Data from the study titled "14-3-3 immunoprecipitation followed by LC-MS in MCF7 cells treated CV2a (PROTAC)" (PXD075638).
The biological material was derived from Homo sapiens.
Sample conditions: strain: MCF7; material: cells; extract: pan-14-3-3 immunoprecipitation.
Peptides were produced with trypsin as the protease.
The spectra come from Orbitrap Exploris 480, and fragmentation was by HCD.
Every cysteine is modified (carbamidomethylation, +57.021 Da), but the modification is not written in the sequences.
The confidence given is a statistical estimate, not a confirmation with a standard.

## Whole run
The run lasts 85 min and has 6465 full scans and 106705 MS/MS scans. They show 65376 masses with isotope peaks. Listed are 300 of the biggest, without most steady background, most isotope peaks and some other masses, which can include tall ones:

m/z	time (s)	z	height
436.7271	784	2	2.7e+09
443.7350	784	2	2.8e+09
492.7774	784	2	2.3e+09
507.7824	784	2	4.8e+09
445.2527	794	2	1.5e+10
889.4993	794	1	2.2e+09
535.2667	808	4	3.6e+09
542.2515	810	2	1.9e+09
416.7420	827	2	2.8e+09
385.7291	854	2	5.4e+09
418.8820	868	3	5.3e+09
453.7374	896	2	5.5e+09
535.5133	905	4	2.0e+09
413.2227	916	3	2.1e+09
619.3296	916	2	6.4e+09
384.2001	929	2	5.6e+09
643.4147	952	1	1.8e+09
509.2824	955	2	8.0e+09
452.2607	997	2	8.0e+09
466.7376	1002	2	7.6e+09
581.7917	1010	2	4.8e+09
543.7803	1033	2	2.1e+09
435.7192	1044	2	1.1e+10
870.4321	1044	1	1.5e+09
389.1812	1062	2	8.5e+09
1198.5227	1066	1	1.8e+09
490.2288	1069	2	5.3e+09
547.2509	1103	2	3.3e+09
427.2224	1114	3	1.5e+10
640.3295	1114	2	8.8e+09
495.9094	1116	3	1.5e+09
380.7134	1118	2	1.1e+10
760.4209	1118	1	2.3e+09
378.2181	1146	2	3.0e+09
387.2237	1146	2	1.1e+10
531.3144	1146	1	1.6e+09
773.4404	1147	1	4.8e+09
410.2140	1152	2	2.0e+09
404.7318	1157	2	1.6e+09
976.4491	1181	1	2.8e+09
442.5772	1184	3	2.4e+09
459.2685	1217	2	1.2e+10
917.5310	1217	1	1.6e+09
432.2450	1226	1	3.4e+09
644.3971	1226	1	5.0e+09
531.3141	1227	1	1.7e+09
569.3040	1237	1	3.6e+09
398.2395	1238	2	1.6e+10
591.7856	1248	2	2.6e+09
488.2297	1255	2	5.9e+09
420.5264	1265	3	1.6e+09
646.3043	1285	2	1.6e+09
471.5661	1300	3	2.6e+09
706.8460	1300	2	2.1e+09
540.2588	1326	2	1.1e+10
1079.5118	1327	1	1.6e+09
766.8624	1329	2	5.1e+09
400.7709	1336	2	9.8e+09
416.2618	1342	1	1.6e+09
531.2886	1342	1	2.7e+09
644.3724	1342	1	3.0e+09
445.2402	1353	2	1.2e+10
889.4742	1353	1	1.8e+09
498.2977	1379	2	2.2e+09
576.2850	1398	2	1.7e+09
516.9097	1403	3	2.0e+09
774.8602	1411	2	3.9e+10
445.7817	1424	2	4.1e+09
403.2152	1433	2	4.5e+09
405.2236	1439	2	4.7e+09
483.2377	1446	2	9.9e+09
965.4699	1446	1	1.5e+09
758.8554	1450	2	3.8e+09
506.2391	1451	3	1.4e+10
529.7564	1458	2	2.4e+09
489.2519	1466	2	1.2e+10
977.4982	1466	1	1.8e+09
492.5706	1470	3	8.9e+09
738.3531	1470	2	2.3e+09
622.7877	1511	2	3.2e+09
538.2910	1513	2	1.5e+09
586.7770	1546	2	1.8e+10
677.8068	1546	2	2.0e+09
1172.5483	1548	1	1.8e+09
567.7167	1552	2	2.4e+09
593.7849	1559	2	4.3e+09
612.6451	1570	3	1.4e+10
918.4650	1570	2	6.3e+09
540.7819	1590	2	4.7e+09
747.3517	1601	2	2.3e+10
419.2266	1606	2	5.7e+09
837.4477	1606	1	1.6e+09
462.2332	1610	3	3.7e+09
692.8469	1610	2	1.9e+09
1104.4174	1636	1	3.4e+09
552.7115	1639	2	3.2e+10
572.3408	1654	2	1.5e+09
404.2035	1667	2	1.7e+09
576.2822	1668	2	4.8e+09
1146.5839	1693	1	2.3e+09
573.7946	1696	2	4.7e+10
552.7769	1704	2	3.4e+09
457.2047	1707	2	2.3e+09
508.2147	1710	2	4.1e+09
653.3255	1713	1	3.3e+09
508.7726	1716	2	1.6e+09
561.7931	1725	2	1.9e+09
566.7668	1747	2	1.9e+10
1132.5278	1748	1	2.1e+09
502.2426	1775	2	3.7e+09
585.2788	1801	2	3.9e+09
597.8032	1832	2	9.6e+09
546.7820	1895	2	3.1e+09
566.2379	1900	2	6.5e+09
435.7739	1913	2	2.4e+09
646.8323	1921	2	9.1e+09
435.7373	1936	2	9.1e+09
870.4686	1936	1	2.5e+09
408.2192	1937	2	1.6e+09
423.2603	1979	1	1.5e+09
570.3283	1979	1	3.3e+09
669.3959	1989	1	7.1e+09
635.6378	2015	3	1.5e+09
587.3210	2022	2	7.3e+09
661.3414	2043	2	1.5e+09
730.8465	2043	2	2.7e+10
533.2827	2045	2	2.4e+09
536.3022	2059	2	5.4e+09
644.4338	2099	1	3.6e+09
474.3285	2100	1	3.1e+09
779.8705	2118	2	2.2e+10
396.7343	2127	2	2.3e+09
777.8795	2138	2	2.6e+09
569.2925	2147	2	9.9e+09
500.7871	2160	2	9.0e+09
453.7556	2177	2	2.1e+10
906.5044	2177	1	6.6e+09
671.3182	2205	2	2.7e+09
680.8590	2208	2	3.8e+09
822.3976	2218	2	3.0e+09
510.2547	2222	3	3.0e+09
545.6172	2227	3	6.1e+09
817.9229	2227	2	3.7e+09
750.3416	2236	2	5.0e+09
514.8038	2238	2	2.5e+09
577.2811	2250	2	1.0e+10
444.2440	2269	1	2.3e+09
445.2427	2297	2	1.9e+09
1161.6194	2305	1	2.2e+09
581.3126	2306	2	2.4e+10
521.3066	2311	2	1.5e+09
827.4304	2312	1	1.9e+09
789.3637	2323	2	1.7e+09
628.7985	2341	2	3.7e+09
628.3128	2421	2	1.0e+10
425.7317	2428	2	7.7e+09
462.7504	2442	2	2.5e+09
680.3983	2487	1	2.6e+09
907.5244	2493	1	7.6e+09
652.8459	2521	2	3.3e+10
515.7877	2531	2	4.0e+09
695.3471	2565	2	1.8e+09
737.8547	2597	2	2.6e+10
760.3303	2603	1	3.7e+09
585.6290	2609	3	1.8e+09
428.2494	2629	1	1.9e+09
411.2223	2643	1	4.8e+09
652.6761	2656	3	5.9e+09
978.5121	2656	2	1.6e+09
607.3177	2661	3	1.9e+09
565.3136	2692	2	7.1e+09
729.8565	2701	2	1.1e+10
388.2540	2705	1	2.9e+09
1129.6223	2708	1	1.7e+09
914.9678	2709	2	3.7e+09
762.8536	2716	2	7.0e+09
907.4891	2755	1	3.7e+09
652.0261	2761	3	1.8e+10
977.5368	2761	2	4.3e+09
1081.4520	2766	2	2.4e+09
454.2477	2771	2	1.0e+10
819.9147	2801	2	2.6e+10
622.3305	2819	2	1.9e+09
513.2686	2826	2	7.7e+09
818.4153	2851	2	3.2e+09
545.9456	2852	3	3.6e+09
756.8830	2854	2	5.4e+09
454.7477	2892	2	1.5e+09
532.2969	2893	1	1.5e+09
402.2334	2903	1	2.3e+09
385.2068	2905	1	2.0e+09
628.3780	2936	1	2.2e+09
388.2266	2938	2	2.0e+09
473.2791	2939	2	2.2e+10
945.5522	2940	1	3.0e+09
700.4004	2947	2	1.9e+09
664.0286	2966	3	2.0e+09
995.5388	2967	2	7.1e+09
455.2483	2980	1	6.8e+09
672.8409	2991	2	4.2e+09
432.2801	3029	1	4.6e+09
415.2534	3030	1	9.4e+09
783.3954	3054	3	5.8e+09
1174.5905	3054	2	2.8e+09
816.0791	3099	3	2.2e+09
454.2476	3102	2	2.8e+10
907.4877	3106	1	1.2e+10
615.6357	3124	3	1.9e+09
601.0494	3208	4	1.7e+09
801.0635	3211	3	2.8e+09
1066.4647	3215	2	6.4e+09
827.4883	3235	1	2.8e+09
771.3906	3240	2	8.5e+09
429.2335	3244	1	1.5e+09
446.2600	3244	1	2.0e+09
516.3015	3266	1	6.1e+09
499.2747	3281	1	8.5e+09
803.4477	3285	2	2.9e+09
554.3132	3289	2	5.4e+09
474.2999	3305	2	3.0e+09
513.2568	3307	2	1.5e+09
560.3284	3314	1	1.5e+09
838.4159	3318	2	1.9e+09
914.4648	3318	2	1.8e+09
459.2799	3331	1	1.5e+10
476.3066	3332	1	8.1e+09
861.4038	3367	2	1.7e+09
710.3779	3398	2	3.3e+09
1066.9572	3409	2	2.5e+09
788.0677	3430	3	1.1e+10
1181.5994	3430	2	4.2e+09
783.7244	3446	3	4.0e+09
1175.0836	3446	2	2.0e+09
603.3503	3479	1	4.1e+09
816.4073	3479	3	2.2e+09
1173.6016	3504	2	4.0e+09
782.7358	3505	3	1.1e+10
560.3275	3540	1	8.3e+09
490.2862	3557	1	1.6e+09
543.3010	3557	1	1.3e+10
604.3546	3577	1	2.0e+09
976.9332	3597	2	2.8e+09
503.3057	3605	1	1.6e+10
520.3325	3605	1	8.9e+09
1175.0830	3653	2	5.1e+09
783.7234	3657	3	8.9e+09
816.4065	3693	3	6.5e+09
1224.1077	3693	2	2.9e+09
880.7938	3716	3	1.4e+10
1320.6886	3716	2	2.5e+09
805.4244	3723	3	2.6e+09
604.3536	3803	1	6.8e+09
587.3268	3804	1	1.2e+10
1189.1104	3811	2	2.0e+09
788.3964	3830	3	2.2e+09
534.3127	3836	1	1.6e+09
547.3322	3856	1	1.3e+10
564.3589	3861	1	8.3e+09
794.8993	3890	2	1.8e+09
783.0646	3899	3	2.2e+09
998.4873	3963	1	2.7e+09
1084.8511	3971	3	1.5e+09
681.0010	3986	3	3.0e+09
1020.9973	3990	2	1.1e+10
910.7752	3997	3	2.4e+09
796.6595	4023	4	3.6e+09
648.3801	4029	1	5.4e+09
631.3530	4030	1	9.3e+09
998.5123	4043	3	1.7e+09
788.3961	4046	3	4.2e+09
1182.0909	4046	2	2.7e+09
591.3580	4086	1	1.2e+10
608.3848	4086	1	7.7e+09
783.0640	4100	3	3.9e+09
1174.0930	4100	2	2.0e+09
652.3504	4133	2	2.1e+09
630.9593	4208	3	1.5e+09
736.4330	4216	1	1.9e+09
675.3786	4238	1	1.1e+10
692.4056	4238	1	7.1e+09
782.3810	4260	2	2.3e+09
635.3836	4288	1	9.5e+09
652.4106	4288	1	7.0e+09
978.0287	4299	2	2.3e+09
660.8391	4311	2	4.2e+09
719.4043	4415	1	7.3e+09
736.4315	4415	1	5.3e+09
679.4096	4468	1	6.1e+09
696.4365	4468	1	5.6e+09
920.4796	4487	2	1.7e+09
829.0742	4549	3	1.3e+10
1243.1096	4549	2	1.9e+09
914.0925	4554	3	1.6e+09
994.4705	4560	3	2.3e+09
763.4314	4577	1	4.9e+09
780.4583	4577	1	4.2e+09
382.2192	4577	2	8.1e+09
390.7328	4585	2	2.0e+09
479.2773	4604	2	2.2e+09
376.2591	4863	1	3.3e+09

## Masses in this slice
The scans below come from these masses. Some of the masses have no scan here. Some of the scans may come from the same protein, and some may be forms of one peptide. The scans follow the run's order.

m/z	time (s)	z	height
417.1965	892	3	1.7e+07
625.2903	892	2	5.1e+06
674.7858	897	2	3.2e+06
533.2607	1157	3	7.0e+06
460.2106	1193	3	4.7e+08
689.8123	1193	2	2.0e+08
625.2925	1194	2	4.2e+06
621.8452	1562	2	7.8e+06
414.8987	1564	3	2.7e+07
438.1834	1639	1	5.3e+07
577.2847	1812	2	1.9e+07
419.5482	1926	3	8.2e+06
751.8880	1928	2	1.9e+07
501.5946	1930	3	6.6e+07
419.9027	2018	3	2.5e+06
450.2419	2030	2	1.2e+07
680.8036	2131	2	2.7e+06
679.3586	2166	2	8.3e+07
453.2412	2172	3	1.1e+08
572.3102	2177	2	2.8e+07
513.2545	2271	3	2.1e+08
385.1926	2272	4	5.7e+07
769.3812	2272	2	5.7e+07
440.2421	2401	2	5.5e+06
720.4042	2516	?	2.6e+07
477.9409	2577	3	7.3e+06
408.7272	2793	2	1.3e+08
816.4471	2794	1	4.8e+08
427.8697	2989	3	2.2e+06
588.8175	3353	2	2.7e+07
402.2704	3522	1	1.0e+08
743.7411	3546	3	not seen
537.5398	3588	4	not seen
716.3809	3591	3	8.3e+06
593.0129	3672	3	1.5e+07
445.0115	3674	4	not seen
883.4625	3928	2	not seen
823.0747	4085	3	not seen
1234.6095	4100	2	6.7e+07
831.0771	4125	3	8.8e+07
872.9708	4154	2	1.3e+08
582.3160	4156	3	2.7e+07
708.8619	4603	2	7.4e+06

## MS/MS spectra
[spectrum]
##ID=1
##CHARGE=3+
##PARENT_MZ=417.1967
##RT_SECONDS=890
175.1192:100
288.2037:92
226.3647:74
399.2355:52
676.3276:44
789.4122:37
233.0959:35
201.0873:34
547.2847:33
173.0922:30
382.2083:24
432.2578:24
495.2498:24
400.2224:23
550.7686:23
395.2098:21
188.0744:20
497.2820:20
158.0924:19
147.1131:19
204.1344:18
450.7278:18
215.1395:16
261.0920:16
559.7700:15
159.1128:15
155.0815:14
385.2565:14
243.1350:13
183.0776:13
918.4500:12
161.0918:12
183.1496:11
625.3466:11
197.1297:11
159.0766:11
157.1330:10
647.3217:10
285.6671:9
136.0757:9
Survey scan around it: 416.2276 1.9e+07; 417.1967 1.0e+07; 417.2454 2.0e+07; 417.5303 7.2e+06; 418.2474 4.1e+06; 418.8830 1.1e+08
Potential peptides:
* MEAELEDERK (confidence 0.99)
Source protein: Myosin-9 (MYH9, P35579)
Peak assignments:
147.1131	y1
233.0959	a2
261.0920	b2
395.2098	y6^2+
432.2578	y3
450.7278	y7-H2O^2+
495.2498	y8^2+
547.2847	y4
550.7686	y9-H2O^2+
559.7700	y9^2+
676.3276	y5
789.4122	y6
918.4500	y7

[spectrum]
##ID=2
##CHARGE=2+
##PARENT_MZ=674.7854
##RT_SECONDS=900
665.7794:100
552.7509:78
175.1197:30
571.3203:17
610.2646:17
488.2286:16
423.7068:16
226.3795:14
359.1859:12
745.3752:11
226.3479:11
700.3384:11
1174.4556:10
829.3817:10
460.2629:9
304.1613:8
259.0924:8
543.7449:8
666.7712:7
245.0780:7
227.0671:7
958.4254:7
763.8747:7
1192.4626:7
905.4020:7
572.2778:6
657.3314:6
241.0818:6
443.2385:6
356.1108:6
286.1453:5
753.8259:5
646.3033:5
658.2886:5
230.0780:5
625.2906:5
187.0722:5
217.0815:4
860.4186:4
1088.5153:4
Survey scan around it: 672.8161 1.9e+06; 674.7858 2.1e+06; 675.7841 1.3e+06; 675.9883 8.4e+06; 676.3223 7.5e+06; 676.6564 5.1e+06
Potential peptides:
* EDEEEQERER (confidence 0.99)
Source protein: Ladinin-1 (LAD1, O00515)
Peak assignments:
175.1197	y1
217.0815	a2
227.0671	b2-H2O
241.0818	EE-H2O internal
245.0780	b2
259.0924	EE internal
304.1613	y2
356.1108	b3-H2O
359.1859	y5^2+
423.7068	y6^2+
443.2385	y3-NH3
460.2629	y3
488.2286	y7^2+
543.7449	y8-H2O^2+
552.7509	y8^2+
572.2778	y4-NH3
610.2646	y9^2+
665.7794	p-H2O^2+
700.3384	y5-NH3
829.3817	y6-NH3
958.4254	y7-NH3
1174.4556	b9

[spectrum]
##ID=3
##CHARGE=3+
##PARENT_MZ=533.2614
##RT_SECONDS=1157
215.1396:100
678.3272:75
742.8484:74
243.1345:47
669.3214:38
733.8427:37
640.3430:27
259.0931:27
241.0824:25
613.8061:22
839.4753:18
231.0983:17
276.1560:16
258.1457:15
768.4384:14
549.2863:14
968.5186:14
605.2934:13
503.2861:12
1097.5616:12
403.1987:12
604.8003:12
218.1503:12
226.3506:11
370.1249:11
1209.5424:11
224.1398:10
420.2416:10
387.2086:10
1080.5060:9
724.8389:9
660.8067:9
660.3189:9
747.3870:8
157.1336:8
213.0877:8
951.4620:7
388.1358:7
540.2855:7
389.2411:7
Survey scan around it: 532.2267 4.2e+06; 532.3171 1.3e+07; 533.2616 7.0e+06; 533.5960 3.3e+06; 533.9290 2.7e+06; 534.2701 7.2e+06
Potential peptides:
* LEEEEEAKHNLEK (confidence 0.99)
Source protein: Myosin-9 (MYH9, P35579)
Peak assignments:
215.1396	a2
231.0983	EE-CO internal
241.0824	EE-H2O internal
243.1345	b2
258.1457	y2-H2O
259.0931	EE internal
276.1560	y2
370.1249	EEE-H2O internal
388.1358	EEE internal
389.2411	y3
420.2416	y7^2+
503.2861	y4
549.2863	y9^2+
604.8003	y10-H2O^2+
605.2934	y10-NH3^2+
613.8061	y10^2+
640.3430	y5
669.3214	y11-H2O^2+
678.3272	y11^2+
733.8427	y12-H2O^2+
742.8484	y12^2+
768.4384	y6
839.4753	y7
968.5186	y8
1097.5616	y9
1209.5424	b10

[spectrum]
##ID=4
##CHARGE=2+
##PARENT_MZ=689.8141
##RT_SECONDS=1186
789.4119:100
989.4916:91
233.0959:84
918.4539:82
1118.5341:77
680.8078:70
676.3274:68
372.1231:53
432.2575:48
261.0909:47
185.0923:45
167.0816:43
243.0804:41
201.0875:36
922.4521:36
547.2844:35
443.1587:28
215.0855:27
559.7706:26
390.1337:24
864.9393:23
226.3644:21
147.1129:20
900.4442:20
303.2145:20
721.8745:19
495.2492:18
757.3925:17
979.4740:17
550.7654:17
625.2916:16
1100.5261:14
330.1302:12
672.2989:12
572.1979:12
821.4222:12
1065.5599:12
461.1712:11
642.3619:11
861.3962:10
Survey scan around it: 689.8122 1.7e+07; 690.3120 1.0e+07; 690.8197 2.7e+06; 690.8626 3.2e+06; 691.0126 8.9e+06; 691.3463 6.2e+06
Compared with scan 1, this peptide measures about 129.05 Da heavier. The peaks in common include that scan's y1, y3, y4, y5, y6, y7, y8^2+ and y9^2+. Moved by the same mass: that scan's b2 to 390.1337 (b3 here).
Potential peptides:
* EMEAELEDERK (confidence 0.99)
Source protein: Myosin-9 (MYH9, P35579)
Peak assignments:
147.1129	y1
201.0875	EA internal
233.0959	a2
243.0804	b2-H2O
261.0909	b2
303.2145	y2
330.1302	EAE internal
372.1231	b3-H2O
390.1337	b3
432.2575	y3
443.1587	b4-H2O
461.1712	b4
495.2492	y8^2+
547.2844	y4
550.7654	y9-H2O^2+
559.7706	y9^2+
572.1979	b5-H2O
625.2916	y10^2+
676.3274	y5
680.8078	p-H2O^2+
789.4119	y6
900.4442	y7-H2O
918.4539	y7
989.4916	y8
1100.5261	y9-H2O
1118.5341	y9

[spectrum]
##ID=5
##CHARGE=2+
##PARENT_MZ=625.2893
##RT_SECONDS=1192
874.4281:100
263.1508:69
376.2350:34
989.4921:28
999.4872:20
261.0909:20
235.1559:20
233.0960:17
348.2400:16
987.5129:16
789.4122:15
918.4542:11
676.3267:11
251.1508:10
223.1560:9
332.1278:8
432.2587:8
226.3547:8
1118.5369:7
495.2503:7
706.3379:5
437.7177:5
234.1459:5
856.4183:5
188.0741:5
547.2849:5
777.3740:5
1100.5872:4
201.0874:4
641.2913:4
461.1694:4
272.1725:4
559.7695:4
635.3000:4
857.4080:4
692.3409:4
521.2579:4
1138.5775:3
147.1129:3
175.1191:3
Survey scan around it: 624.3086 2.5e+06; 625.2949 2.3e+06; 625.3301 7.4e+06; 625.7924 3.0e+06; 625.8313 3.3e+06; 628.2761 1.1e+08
The same neutral mass as scan 1, at another charge, but 5 min later. The peaks in common include scan 1's y1, y3, y4, y5, y6, y7, y8^2+ and y9^2+.
Potential peptides:
* MEAELEDERK (confidence 0.99)
Source protein: Myosin-9 (MYH9, P35579)
Peak assignments:
147.1129	y1
233.0960	a2
261.0909	b2
332.1278	b3
432.2587	y3
461.1694	b4
495.2503	y8^2+
547.2849	y4
559.7695	y9^2+
676.3267	y5
789.4122	y6
918.4542	y7
989.4921	y8
1118.5369	y9

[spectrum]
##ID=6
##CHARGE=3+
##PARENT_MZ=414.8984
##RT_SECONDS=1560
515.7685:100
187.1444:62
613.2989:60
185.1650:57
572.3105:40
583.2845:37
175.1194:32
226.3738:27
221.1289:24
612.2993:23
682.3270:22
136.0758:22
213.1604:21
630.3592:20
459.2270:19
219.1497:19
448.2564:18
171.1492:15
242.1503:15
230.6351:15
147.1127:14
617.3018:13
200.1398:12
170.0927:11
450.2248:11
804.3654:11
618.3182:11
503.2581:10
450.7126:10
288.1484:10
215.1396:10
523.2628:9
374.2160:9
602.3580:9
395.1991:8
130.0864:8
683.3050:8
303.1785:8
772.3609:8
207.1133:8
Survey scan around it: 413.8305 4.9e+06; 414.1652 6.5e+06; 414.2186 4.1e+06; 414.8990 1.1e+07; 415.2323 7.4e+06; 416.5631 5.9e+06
Potential peptides:
* VLLQVDDERR (confidence 0.99)
Source protein: Myosin-9 (MYH9, P35579)
Peak assignments:
175.1194	y1
185.1650	a2
213.1604	b2
230.6351	y3^2+
288.1484	y4^2+
395.1991	y6^2+
450.2248	y7-H2O^2+
450.7126	y7-NH3^2+
459.2270	y7^2+
515.7685	y8^2+
572.3105	y9^2+
772.3609	y6-NH3

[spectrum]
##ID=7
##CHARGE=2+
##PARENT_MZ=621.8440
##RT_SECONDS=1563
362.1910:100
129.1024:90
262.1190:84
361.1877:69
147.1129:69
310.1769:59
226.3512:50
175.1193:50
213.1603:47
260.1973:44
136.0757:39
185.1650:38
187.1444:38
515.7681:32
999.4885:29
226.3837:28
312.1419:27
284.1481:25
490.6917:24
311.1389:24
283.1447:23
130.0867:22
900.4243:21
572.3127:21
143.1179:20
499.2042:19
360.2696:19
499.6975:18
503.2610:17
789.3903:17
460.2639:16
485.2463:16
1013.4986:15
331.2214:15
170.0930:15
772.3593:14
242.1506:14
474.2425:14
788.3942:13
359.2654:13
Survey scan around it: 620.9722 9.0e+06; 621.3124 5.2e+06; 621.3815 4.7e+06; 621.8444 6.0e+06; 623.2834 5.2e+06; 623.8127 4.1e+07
Same neutral mass as scan 6, at another charge and at about the same time. Shared peaks include scan 6's b2, y1, y8^2+ and y9^2+.
Potential peptides:
* VLLQVDDERR (confidence 0.99)
Source protein: Myosin-9 (MYH9, P35579)
Peak assignments:
175.1193	y1
185.1650	a2
213.1603	b2
331.2214	y2
460.2639	y3
515.7681	y8^2+
572.3127	y9^2+
772.3593	y6-NH3
789.3903	y6
900.4243	y7-NH3
1013.4986	y8-NH3

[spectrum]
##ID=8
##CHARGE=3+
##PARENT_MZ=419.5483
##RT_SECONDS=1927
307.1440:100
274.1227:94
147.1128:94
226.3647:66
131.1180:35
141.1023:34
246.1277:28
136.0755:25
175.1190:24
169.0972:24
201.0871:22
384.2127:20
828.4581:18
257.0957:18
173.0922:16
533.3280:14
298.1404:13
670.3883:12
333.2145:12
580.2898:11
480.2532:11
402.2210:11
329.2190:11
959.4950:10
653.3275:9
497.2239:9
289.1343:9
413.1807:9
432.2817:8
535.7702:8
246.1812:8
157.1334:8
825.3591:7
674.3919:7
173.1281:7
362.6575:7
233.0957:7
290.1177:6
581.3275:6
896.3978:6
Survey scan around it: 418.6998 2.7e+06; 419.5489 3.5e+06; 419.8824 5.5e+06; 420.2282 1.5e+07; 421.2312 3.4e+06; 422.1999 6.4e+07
Potential peptides:
* PAEMGTHTVSVK (confidence 0.99)
Source protein: Filamin-A (FLNA, P21333)
Peak assignments:
141.1023	a2
147.1128	y1
169.0972	b2
246.1812	y2
290.1177	MGT internal
298.1404	b3
333.2145	y3
362.6575	b7^2+
413.1807	b8^2+
432.2817	y4
480.2532	y9^2+
497.2239	b10-H2O^2+
533.3280	y5
535.7702	y10-H2O^2+
580.2898	y11^2+
670.3883	y6
825.3591	b8
828.4581	y8
959.4950	y9

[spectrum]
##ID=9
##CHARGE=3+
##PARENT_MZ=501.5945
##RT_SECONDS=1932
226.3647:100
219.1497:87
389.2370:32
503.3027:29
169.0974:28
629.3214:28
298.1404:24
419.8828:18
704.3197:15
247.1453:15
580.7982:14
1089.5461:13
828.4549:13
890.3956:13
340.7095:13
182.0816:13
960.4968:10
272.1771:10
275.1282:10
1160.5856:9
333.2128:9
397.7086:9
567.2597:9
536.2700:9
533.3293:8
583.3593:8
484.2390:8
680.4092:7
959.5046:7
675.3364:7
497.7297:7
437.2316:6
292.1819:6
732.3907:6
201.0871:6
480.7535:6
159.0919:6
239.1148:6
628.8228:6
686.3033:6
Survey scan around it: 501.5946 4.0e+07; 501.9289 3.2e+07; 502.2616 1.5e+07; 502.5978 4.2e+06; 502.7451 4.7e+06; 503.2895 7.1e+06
Against scan 8, the neutral mass is about 246.14 Da heavier. The peaks in common include scan 8's y3, y5, y8 and y9.
Potential peptides:
* FVPAEMGTHTVSVK (confidence 0.90)
Source protein: Filamin-A (FLNA, P21333)
Peak assignments:
219.1497	a2
247.1453	b2
298.1404	PAE internal
333.2128	y3
533.3293	y5
536.2700	y10-NH3^2+
628.8228	y12^2+
828.4549	y8
959.5046	y9

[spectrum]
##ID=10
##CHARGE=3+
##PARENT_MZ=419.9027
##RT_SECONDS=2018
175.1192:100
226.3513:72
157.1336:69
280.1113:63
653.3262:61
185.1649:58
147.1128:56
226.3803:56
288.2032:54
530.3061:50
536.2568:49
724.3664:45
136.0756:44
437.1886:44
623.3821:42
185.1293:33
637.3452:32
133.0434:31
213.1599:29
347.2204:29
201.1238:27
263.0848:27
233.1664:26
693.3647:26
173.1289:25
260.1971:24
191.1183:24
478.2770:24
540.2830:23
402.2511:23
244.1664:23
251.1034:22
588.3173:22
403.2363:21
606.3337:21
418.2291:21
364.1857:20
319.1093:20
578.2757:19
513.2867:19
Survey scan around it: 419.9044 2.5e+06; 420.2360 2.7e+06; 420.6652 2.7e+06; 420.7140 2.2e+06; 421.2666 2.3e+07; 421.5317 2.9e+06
Potential peptides:
* NHGQVVSYLLK (confidence 0.99)
Source protein: Ankyrin repeat domain-containing protein 40 (ANKRD40, Q6AI12)
Peak assignments:
136.0756	immonium Y
147.1128	y1
260.1971	y2
402.2511	y7-H2O^2+
437.1886	b4
536.2568	b5
623.3821	y5

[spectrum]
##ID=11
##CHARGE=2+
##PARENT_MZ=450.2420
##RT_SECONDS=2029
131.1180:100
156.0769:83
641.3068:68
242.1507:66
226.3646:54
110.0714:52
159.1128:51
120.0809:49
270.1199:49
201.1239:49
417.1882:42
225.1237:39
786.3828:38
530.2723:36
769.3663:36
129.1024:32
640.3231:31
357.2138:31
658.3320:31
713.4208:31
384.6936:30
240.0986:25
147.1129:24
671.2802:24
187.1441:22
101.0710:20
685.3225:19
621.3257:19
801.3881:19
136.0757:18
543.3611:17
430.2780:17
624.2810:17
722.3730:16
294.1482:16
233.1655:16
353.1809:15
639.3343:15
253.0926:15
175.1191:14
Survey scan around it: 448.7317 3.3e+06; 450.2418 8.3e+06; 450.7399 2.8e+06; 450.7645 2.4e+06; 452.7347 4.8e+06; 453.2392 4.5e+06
Potential peptides:
* LQQLFNH (confidence 0.99)
Source protein: Myosin-9 (MYH9, P35579) (or a close relative)
Peak assignments:
101.0710	immonium Q
110.0714	immonium H
120.0809	immonium F
156.0769	y1
225.1237	b2-NH3
242.1507	b2
253.0926	y2-NH3
270.1199	y2
353.1809	b3-NH3
417.1882	y3
530.2723	y4
641.3068	y5-NH3
658.3320	y5
769.3663	y6-NH3
786.3828	y6

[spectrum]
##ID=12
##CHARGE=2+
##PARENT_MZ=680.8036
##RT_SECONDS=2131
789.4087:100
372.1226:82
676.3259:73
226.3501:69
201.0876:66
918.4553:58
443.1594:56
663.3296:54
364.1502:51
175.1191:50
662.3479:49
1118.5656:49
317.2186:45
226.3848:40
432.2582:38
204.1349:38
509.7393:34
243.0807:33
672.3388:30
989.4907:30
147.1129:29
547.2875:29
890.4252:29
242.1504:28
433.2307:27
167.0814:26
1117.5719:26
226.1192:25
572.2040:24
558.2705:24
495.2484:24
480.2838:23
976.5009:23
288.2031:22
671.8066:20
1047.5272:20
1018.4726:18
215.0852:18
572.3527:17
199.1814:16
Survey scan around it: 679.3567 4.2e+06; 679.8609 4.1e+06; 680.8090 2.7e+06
Compared with scan 4, the neutral mass is about 18.02 Da lighter. The peaks in common include scan 4's y1, y3, y4, y5, y6, y7, y8 and y8^2+. Moved by the same mass: scan 4's b3 to 372.1226, b4 to 443.1594.
Potential peptides:
* EME[Dehydrated]AELEDERK (confidence 0.55)
* E[Dehydrated]MEAELEDERK (confidence 0.35)
Same sequence; the site is what is uncertain.
Source protein: Myosin-9 (MYH9, P35579)
Peak assignments, taking the likeliest candidate:
147.1129	y1
243.0807	b2-H2O
372.1226	b3
432.2582	y3
443.1594	b4
495.2484	y8^2+
547.2875	y4
572.2040	b5
671.8066	p-H2O^2+
676.3259	y5
789.4087	y6
918.4553	y7
989.4907	y8

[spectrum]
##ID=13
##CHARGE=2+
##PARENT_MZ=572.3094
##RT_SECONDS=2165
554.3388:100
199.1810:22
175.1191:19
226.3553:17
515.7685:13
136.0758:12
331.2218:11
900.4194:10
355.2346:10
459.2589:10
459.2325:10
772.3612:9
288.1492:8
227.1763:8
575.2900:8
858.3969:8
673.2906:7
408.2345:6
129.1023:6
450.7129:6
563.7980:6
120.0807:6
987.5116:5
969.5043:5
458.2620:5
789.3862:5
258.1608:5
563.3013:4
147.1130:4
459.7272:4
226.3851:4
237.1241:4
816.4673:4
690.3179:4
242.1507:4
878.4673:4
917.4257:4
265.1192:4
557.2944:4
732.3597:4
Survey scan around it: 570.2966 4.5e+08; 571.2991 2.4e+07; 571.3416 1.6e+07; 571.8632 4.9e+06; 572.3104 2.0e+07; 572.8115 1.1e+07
Compared with scan 6, the neutral mass is about 99.07 Da lighter. The peaks in common include that scan's y1, y4^2+ and y8^2+.
Potential peptides:
* LLQVDDERR (confidence 0.99)
Source protein: Myosin-9 (MYH9, P35579)
Peak assignments:
175.1191	y1
199.1810	a2
227.1763	b2
242.1507	LQ internal
288.1492	y4^2+
331.2218	y2
355.2346	b3
450.7129	y7-NH3^2+
515.7685	y8^2+
563.3013	p-H2O^2+
563.7980	p-NH3^2+
575.2900	y4
673.2906	y5-NH3
690.3179	y5
772.3612	y6-NH3
789.3862	y6
900.4194	y7-NH3
969.5043	b8

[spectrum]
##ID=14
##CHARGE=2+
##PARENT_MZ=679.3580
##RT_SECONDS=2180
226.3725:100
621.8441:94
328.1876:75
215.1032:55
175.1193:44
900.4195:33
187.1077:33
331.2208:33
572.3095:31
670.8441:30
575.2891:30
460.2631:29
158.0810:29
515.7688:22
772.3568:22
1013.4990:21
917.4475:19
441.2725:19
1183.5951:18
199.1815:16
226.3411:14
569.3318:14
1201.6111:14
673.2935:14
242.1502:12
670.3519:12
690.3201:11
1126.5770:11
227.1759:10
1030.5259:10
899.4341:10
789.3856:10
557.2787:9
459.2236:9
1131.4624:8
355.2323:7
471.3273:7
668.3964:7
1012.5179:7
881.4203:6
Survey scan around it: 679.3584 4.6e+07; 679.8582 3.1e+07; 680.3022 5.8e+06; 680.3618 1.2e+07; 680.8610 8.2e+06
Compared with scan 7, the neutral mass is about 115.03 Da heavier. Shared peaks include scan 7's y1, y2, y3, y6, y8^2+ and y9^2+. Shifted by that mass: that scan's b2 to 328.1876 (b3 here).
Potential peptides:
* DVLLQVDDERR (confidence 0.99)
Source protein: Myosin-9 (MYH9, P35579)
Peak assignments:
175.1193	y1
187.1077	a2
199.1815	LL-CO internal
215.1032	b2
227.1759	LL internal
242.1502	LQ internal
328.1876	b3
331.2208	y2
355.2323	LLQ internal
441.2725	b4
459.2236	y7^2+
460.2631	y3
515.7688	y8^2+
557.2787	y4-H2O
569.3318	b5
572.3095	y9^2+
575.2891	y4
621.8441	y10^2+
668.3964	b6
670.3519	p-H2O^2+
670.8441	p-NH3^2+
673.2935	y5-NH3
690.3201	y5
772.3568	y6-NH3
789.3856	y6
881.4203	b8-NH3
899.4341	y7-H2O
900.4195	y7-NH3
917.4475	y7
1012.5179	y8-H2O
1013.4990	y8-NH3
1030.5259	y8
1126.5770	y9-NH3
1183.5951	b10

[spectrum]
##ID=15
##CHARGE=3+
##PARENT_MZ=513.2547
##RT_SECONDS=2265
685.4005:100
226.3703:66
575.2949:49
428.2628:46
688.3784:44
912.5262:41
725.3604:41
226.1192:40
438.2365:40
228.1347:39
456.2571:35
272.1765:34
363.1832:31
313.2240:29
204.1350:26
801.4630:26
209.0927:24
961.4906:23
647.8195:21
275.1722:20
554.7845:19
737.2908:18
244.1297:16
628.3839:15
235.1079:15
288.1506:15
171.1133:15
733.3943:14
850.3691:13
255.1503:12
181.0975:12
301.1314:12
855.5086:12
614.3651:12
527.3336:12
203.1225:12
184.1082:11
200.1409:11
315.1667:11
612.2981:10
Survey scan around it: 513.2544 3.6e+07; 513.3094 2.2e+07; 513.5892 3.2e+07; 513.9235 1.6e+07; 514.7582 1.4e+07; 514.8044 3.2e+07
Potential peptides:
* DKADFCIIHYAGK (confidence 0.99)
Source protein: Myosin-9 (MYH9, P35579) (or a close relative)
Peak assignments:
204.1350	y2
226.1192	b2-H2O
244.1297	b2
275.1722	y3
288.1506	y5^2+
315.1667	b3
438.2365	y4
554.7845	y9^2+
575.2949	y5
612.2981	y10^2+
647.8195	y11^2+
688.3784	y6
737.2908	b6
801.4630	y7
850.3691	b7
961.4906	y8

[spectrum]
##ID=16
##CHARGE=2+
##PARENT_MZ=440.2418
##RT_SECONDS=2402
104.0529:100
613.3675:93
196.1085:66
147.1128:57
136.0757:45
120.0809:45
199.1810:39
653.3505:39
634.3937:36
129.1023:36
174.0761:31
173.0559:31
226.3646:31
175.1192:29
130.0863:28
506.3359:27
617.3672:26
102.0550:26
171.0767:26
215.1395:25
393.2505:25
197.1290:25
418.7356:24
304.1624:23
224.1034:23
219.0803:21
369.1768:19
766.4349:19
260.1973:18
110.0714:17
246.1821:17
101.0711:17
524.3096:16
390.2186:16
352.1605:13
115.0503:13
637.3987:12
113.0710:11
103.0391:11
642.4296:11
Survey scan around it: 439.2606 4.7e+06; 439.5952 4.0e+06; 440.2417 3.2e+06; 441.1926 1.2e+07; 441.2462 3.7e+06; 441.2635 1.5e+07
Potential peptides:
* GGMQIFVK (confidence 0.99)
Source protein: Polyubiquitin-C (UBC, P0CG48) (or a close relative)
Peak assignments:
101.0711	immonium Q
104.0529	immonium M
115.0503	b2
120.0809	immonium F
129.1023	y1-H2O
130.0863	y1-NH3
147.1128	y1
246.1821	y2
393.2505	y3
506.3359	y4
617.3672	y5-NH3
634.3937	y5

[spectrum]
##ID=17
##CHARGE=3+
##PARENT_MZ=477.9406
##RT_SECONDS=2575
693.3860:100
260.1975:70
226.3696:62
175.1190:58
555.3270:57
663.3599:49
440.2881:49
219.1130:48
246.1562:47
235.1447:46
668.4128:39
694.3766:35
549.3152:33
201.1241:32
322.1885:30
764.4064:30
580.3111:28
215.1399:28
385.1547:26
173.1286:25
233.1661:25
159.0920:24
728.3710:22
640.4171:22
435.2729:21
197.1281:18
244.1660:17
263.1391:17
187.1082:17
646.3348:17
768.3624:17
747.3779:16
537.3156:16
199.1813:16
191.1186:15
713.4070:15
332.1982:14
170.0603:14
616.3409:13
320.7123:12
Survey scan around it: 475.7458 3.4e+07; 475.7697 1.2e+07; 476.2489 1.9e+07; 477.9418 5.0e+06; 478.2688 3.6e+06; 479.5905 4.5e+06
Potential peptides:
* SLRPTITNNLFR (confidence 0.99)
Source protein: Isoform 3 of Rapamycin-insensitive companion of mTOR (RICTOR, Q6R327-3)
Peak assignments:
173.1286	a2
175.1190	y1
201.1241	b2
322.1885	y2
435.2729	y3
537.3156	b5-H2O
549.3152	y4
555.3270	b5
640.4171	a6
646.3348	y5-NH3
663.3599	y5
668.4128	b6
747.3779	y6-NH3
764.4064	y6

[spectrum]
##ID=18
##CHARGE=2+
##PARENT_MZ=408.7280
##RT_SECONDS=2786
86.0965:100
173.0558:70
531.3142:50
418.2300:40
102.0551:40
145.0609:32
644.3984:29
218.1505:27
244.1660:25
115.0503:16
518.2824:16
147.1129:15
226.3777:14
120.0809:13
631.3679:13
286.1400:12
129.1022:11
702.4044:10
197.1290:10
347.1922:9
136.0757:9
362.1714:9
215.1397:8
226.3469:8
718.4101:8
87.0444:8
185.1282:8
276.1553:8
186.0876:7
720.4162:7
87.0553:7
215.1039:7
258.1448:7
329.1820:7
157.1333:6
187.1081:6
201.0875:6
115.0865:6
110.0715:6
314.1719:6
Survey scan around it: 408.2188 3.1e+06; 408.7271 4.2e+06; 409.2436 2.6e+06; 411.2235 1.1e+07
Potential peptides:
* NALLEQ[Deamidated]K (confidence 0.90)
Source protein: Ankyrin repeat domain-containing protein 40 (ANKRD40, Q6AI12)
Peak assignments:
86.0965	immonium L/I
87.0553	a1
102.0551	immonium E
129.1022	y1-H2O
147.1129	y1
186.0876	b2
258.1448	y2-H2O
276.1553	y2
518.2824	y4
631.3679	y5
702.4044	y6

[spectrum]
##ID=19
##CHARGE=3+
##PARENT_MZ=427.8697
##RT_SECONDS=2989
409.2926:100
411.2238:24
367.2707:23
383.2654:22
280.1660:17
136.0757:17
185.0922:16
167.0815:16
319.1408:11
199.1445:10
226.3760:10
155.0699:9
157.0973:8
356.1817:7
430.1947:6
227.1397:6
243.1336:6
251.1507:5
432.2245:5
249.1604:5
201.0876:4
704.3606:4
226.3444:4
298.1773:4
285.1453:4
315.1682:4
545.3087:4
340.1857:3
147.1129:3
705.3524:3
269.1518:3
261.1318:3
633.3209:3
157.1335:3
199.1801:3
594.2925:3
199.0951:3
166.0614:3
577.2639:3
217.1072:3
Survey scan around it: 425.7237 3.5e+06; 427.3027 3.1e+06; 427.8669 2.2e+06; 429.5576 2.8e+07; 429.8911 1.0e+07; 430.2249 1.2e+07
Relative to scan 15, the neutral mass is about 256.15 Da lighter. Shared peaks include that scan's b3. Moved by the same mass: that scan's y5 to 319.1408 (y2 here), y6 to 432.2245 (y3 here), y7 to 545.3087 (y4 here), y8 to 705.3524 (y5 here).
Potential peptides:
* DKADFCIIHY (confidence 0.90)
Source protein: Myosin-9 (MYH9, P35579) (or a close relative)
Peak assignments:
136.0757	immonium Y
315.1682	b3
319.1408	y2
430.1947	b4
432.2245	y3
545.3087	y4
577.2639	b5
705.3524	y5

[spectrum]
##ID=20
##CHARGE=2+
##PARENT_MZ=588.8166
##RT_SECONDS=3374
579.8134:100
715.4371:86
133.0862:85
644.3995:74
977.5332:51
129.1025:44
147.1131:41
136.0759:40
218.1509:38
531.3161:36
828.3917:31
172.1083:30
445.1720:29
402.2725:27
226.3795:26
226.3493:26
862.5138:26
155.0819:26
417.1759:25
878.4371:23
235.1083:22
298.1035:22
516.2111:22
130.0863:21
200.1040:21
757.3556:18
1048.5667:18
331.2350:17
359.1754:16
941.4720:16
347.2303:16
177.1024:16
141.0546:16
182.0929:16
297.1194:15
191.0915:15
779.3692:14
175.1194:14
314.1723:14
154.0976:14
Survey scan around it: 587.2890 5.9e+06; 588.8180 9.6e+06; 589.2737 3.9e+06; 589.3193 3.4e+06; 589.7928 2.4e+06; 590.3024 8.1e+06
Potential peptides:
* QADFALEALAK (confidence 0.50)
* QADFAIEALAK (confidence 0.50)
I/L variants: identical fragment masses.
Source protein: Myosin-9 (MYH9, P35579) (or a close relative)
Peak assignments, taking the likeliest candidate:
129.1025	y1-H2O
130.0863	y1-NH3
147.1131	y1
172.1083	a2
182.0929	b2-H2O
200.1040	b2
218.1509	y2
297.1194	b3-H2O
298.1035	b3-NH3
314.1723	ALE internal
331.2350	y3
402.2725	y4
445.1720	b4-NH3
516.2111	b5-NH3
531.3161	y5
579.8134	p-H2O^2+
644.3995	y6
715.4371	y7
757.3556	b7-H2O
828.3917	b8-H2O
862.5138	y8
941.4720	b9-H2O
977.5332	y9
1048.5667	y10

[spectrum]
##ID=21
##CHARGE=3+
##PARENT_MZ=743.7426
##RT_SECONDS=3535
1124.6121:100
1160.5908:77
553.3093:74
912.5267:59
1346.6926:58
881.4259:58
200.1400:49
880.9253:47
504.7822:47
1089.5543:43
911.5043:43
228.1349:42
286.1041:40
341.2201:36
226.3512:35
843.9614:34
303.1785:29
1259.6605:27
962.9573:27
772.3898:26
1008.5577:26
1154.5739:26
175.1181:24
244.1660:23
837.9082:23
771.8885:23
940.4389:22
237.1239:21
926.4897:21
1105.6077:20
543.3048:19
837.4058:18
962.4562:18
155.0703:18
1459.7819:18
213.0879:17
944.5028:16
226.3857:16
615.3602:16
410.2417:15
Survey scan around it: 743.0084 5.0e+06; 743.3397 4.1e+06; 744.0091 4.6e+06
Potential peptides:
* RPVFILGEPDPPPAATPVMPK (confidence 0.90)
Source protein: Microtubule-associated serine/threonine-protein kinase 3 (MAST3, O60307)
Peak assignments:
244.1660	y2
504.7822	y10^2+
553.3093	y11^2+
911.5043	y9
912.5267	b8
1008.5577	y10
1105.6077	y11
1124.6121	b10

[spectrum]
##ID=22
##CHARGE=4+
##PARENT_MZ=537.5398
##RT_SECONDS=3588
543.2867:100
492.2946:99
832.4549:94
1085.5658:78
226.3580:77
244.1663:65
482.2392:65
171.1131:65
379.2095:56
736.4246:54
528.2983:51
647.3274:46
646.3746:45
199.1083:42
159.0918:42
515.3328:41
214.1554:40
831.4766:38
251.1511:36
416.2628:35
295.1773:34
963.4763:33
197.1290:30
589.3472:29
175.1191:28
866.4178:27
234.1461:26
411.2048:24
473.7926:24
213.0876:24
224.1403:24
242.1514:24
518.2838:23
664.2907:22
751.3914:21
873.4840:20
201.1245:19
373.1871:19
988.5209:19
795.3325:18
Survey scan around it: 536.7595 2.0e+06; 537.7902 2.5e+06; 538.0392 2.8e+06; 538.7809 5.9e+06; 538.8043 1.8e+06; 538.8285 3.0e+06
Potential peptides:
* LHQLPFQPTPDELHFLSK (confidence 0.99)
Source protein: Microtubule-associated serine/threonine-protein kinase 3 (MAST3, O60307)
Peak assignments:
234.1461	y2
251.1511	b2
295.1773	b5^2+
373.1871	PFQ internal
379.2095	b3
492.2946	b4
543.2867	y9^2+
589.3472	b5
873.4840	y7
988.5209	y8
1085.5658	y9
Probable co-eluting peptide: QLWMVLQR, 2+, precursor 537.30. Ions: y1 175.1191, b2 242.1514, y3 416.2628, y4 515.3328, y5 646.3746, y6 832.4549

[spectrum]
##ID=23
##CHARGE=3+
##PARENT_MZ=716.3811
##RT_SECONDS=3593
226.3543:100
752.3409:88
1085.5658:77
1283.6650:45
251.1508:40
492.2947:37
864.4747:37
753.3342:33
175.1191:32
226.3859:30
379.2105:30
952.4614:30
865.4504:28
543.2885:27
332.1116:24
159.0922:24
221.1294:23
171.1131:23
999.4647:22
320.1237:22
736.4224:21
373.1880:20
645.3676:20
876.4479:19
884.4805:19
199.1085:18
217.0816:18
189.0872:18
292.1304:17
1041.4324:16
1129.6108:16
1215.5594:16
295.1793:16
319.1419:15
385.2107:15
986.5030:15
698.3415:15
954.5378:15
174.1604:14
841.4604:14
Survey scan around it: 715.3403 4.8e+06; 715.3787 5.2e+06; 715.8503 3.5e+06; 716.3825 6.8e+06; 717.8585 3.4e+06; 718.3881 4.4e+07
Same neutral mass as scan 22, in a different charge state and at about the same time. Recurring here: that scan's b2, b3, b4, b5^2+, y9 and y9^2+.
Potential peptides:
* LHQLPFQPTPDELHFLSK (confidence 0.90)
Source protein: Microtubule-associated serine/threonine-protein kinase 3 (MAST3, O60307)
Peak assignments:
251.1508	b2
295.1793	b5^2+
373.1880	PFQ internal
379.2105	b3
492.2947	b4
543.2885	y9^2+
736.4224	b6
864.4747	b7
876.4479	y15-NH3^2+
1085.5658	y9
1283.6650	y11

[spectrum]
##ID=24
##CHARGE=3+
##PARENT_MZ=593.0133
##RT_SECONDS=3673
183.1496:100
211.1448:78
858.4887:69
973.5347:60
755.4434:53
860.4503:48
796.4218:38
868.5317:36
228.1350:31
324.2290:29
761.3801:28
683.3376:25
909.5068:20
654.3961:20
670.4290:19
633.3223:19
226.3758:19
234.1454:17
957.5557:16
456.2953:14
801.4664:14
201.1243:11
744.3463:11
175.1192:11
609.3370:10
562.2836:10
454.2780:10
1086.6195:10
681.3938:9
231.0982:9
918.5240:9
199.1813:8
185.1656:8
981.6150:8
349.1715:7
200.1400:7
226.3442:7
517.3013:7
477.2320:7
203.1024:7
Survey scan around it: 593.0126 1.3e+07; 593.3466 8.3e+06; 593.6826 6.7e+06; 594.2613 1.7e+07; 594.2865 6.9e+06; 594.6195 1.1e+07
Potential peptides:
* DLKPDNLLITSLGHIK (confidence 0.90)
Source protein: Microtubule-associated serine/threonine-protein kinase 3 (MAST3, O60307)
Peak assignments:
201.1243	a2
454.2780	y4
654.3961	y6
683.3376	b6
755.4434	y7
796.4218	b7
868.5317	y8
909.5068	b8
981.6150	y9

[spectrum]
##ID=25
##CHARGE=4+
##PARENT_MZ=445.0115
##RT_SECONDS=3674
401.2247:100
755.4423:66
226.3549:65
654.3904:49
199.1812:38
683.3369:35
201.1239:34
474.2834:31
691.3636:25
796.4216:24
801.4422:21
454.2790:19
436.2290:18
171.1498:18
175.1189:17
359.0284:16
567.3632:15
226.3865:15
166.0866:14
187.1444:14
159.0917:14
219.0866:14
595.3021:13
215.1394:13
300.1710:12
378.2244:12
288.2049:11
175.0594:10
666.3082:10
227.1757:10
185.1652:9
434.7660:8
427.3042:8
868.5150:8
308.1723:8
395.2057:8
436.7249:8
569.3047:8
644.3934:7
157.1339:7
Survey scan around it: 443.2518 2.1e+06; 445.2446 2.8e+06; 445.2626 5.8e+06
Same neutral mass as scan 24, in a different charge state and at about the same time. Recurring here: scan 24's b6, b7, y4, y6 and y7.
Potential peptides:
* DLKPDNLLITSLGHIK (confidence 0.99)
Source protein: Microtubule-associated serine/threonine-protein kinase 3 (MAST3, O60307)
Peak assignments:
201.1239	a2
308.1723	LGH internal
378.2244	y7^2+
395.2057	SLGH internal
434.7660	y8^2+
454.2790	y4
474.2834	y13^3+
567.3632	y5
654.3904	y6
666.3082	b6-NH3
683.3369	b6
755.4423	y7
796.4216	b7

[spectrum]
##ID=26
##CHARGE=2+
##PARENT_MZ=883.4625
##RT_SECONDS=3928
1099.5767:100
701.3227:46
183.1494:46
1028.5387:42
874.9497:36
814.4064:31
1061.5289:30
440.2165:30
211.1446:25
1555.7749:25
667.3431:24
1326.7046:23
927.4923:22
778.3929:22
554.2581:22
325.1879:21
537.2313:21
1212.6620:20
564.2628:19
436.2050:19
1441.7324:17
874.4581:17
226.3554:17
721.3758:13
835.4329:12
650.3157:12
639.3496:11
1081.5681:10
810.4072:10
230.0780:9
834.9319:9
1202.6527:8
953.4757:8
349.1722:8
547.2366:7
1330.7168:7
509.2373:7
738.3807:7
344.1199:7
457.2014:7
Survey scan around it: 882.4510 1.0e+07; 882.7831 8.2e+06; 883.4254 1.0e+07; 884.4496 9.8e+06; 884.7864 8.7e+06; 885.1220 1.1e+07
Potential peptides:
* PLNDNIATLLHQSSDK (confidence 0.99)
Source protein: Myosin-9 (MYH9, P35579)
Peak assignments:
183.1494	a2
211.1446	b2
230.0780	ND internal
325.1879	b3
344.1199	NDN internal
349.1722	y3
436.2050	y4
440.2165	b4
537.2313	b5-NH3
547.2366	y5-NH3
554.2581	b5
564.2628	y5
639.3496	a6
650.3157	b6-NH3
667.3431	b6
701.3227	y6
721.3758	y13^2+
738.3807	b7
778.3929	y14^2+
810.4072	b15^2+
814.4064	y7
834.9319	y15^2+
835.4329	y15^2+ isotope
874.4581	p-H2O^2+
874.9497	p-NH3^2+
927.4923	y8
1028.5387	y9
1081.5681	y10-H2O
1099.5767	y10
1202.6527	b11
1212.6620	y11
1326.7046	y12
1330.7168	b12
1441.7324	y13
1555.7749	y14

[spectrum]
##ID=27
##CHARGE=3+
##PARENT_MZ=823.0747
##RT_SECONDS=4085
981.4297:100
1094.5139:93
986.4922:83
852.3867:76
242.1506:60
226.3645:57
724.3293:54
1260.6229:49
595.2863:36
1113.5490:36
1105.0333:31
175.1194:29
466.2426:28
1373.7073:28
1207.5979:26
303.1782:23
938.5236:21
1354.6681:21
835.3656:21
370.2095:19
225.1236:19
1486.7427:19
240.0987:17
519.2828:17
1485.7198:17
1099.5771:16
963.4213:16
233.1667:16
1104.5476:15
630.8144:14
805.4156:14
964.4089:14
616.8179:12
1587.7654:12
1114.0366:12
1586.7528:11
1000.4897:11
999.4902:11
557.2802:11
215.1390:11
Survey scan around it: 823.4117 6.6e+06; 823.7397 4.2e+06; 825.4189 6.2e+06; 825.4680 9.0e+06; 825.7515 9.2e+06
Potential peptides:
* LQQLFNHTMFILEQEEYQR (confidence 0.99)
Source protein: Myosin-9 (MYH9, P35579) (or a close relative)
Peak assignments:
175.1194	y1
225.1236	b2-NH3
242.1506	b2
303.1782	y2
370.2095	b3
466.2426	y3
557.2802	b9^2+
595.2863	y4
630.8144	b10^2+
724.3293	y5
835.3656	y6-NH3
852.3867	y6
963.4213	y7-H2O
964.4089	y7-NH3
981.4297	y7
1094.5139	y8
1105.0333	y17-NH3^2+
1113.5490	b9
1207.5979	y9
1260.6229	b10
1354.6681	y10
1373.7073	b11
1485.7198	y11
1586.7528	y12
1587.7654	y12 isotope

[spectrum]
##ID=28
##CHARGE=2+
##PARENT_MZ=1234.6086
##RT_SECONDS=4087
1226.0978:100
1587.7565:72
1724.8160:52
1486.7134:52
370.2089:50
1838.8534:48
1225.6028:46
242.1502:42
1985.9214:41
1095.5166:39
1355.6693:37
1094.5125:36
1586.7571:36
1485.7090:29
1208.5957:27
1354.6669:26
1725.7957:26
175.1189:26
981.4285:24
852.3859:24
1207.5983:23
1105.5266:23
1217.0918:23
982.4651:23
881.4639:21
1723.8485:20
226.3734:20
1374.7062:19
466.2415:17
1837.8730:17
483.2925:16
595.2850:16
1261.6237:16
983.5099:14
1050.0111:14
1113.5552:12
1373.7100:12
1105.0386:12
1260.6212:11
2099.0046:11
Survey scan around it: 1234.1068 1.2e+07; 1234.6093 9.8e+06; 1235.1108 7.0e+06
Potential peptides:
* LQQLFN[Deamidated]HTMFILEQEEYQR (confidence 0.45)
* LQQLFNHTMFILEQEEYQR with an M+1 precursor (confidence 0.25)
Source protein: Myosin-9 (MYH9, P35579) (or a close relative), if the peptide is right
Peak assignments, taking the likeliest candidate:
175.1189	y1
242.1502	b2
370.2089	b3
466.2415	y3
483.2925	b4
595.2850	y4
852.3859	y6
981.4285	y7
1050.0111	y16^2+
1094.5125	y8
1095.5166	y8 isotope
1105.5266	y17-NH3^2+
1207.5983	y9
1208.5957	y9 isotope
1225.6028	p-H2O^2+
1226.0978	p-NH3^2+
1354.6669	y10
1355.6693	y10 isotope
1485.7090	y11
1586.7571	y12
1838.8534	y14
1985.9214	y15
2099.0046	y16

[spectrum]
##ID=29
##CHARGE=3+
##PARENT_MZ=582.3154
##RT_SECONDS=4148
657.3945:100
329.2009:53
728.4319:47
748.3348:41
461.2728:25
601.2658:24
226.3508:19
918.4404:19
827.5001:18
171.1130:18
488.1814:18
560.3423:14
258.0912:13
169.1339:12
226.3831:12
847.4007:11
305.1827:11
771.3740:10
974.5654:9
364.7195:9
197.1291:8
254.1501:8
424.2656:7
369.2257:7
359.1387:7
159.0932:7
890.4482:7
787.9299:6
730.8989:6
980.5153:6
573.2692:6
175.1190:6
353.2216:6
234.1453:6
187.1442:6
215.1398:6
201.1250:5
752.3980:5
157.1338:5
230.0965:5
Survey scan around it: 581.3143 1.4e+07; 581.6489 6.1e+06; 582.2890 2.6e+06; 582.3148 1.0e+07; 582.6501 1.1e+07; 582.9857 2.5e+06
Potential peptides:
* GLPCTELFVAPVGVASK (confidence 0.99)
Source protein: Ladinin-1 (LAD1, O00515)
Peak assignments:
169.1339	PV-CO internal
171.1130	b2
197.1291	PV internal
230.0965	PC-CO internal
234.1453	y2
254.1501	PVG internal
258.0912	PC internal
305.1827	y3
329.2009	y7^2+
353.2216	PVGV internal
359.1387	PCT internal
364.7195	y8^2+
461.2728	y5
488.1814	PCTE internal
560.3423	y6
601.2658	PCTEL internal
657.3945	y7
728.4319	y8
748.3348	PCTELF internal
771.3740	b7
827.5001	y9
890.4482	a8
918.4404	b8
974.5654	y10

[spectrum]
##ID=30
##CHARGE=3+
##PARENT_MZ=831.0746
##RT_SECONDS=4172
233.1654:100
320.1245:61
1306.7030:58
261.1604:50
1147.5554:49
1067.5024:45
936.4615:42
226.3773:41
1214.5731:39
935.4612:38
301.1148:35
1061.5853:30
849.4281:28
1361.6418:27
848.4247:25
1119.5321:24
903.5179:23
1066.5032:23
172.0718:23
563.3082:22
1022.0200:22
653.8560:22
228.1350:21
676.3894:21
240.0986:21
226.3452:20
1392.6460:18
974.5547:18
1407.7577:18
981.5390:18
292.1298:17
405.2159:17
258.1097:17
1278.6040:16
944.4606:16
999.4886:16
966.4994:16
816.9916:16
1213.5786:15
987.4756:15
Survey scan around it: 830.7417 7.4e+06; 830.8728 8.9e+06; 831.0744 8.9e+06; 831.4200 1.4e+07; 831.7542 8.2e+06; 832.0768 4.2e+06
Potential peptides:
* FLEQSSCTMTPDIHELVENIK (confidence 0.90)
Source protein: Endosomal transmembrane epsin interactor 1 (ENTREP1, Q15884)
Peak assignments:
233.1654	a2
261.1604	b2
653.8560	y11^2+
981.5390	y8
987.4756	y17^2+
1306.7030	y11
1407.7577	y12

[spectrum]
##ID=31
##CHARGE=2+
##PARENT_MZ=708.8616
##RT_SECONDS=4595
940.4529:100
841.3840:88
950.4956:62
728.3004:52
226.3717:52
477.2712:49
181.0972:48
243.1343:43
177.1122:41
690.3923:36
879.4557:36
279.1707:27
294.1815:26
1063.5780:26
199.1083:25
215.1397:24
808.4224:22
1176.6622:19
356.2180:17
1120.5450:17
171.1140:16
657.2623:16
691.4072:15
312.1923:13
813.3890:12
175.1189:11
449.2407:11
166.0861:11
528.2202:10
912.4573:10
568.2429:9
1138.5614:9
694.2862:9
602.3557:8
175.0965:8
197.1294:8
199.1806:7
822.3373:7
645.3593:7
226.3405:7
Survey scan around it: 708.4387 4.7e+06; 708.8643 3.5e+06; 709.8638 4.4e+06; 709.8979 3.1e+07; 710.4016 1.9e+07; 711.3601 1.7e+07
Potential peptides:
* FDHGAEAIVPTLF (confidence 0.99)
Source protein: CLIP-associating protein 2 (CLASP2, O75122)
Peak assignments:
166.0861	y1
279.1707	y2
294.1815	PTL-H2O internal
312.1923	PTL internal
477.2712	y4
528.2202	b5
657.2623	b6
728.3004	b7
813.3890	a8
841.3840	b8
912.4573	a9
940.4529	b9
1120.5450	b11-H2O
1138.5614	b11

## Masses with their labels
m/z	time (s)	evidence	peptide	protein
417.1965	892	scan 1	MEAELEDERK	MYH9
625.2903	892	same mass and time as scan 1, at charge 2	MEAELEDERK	MYH9
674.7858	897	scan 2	EDEEEQERER	LAD1
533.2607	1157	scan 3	LEEEEEAKHNLEK	MYH9
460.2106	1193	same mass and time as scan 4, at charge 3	EMEAELEDERK	MYH9
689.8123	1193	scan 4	EMEAELEDERK	MYH9
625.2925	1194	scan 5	MEAELEDERK	MYH9
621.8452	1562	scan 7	VLLQVDDERR	MYH9
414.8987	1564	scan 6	VLLQVDDERR	MYH9
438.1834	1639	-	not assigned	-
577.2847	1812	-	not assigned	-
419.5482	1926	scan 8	PAEMGTHTVSVK	FLNA
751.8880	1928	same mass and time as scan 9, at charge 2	FVPAEMGTHTVSVK	FLNA
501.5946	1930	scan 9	FVPAEMGTHTVSVK	FLNA
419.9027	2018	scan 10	NHGQVVSYLLK	ANKRD40
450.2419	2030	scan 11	LQQLFNH	MYH9 (or a close relative)
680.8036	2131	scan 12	EME[Dehydrated]AELEDERK (site uncertain)	MYH9
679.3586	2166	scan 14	DVLLQVDDERR	MYH9
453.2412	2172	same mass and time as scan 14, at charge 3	DVLLQVDDERR	MYH9
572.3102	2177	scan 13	LLQVDDERR	MYH9
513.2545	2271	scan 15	DKADFCIIHYAGK	MYH9 (or a close relative)
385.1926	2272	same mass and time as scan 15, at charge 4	DKADFCIIHYAGK	MYH9 (or a close relative)
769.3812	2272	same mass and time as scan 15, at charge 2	DKADFCIIHYAGK	MYH9 (or a close relative)
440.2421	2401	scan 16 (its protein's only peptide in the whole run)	GGMQIFVK	UBC (or a close relative) (rests on one peptide)
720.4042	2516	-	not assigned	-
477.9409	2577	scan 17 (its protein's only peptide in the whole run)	SLRPTITNNLFR	RICTOR (rests on one peptide)
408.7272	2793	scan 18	NALLEQ[Deamidated]K	ANKRD40
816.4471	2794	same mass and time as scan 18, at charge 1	NALLEQ[Deamidated]K	ANKRD40
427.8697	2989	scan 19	DKADFCIIHY	MYH9 (or a close relative)
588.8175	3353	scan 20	QADFALEALAK (I or L uncertain)	MYH9 (or a close relative)
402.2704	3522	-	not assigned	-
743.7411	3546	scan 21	RPVFILGEPDPPPAATPVMPK	MAST3
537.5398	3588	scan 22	LHQLPFQPTPDELHFLSK	MAST3
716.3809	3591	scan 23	LHQLPFQPTPDELHFLSK	MAST3
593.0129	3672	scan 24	DLKPDNLLITSLGHIK	MAST3
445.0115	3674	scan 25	DLKPDNLLITSLGHIK	MAST3
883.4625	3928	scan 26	PLNDNIATLLHQSSDK	MYH9
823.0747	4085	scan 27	LQQLFNHTMFILEQEEYQR	MYH9 (or a close relative)
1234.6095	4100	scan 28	LQQLFN[Deamidated]HTMFILEQEEYQR (only a guess)	MYH9 (or a close relative), if the peptide is right
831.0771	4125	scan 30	FLEQSSCTMTPDIHELVENIK	ENTREP1
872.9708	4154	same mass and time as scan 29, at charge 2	GLPCTELFVAPVGVASK	LAD1
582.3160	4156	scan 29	GLPCTELFVAPVGVASK	LAD1
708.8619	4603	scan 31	FDHGAEAIVPTLF	CLASP2

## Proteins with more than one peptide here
- Scans 1, 3, 4, 5, 6, 7, 11, 12, 13, 14, 15, 19, 20, 26 and 27: 12 peptides of Myosin-9 (MYH9, P35579). These scans cover residues 409-419, 476-494, 564-576, 591-606, 1345-1357, 1593-1603 and 1846-1856 of its 1960 residues. 5 of the peptides could also come from a close relative. Scan 28 may belong here too.
- Scans 2 and 29: 2 peptides of Ladinin-1 (LAD1, O00515). These scans cover residues 21-30 and 425-441 of its 517 residues.
- Scans 8 and 9: 2 peptides of Filamin-A (FLNA, P21333). These scans cover residues 2202-2215 of its 2647 residues.
- Scans 10 and 18: 2 peptides of Ankyrin repeat domain-containing protein 40 (ANKRD40, Q6AI12). These scans cover residues 2-8 and 55-65 of its 368 residues.
- Scans 21, 22, 23, 24 and 25: 3 peptides of Microtubule-associated serine/threonine-protein kinase 3 (MAST3, O60307). These scans cover residues 113-130, 490-505 and 807-827 of its 1309 residues.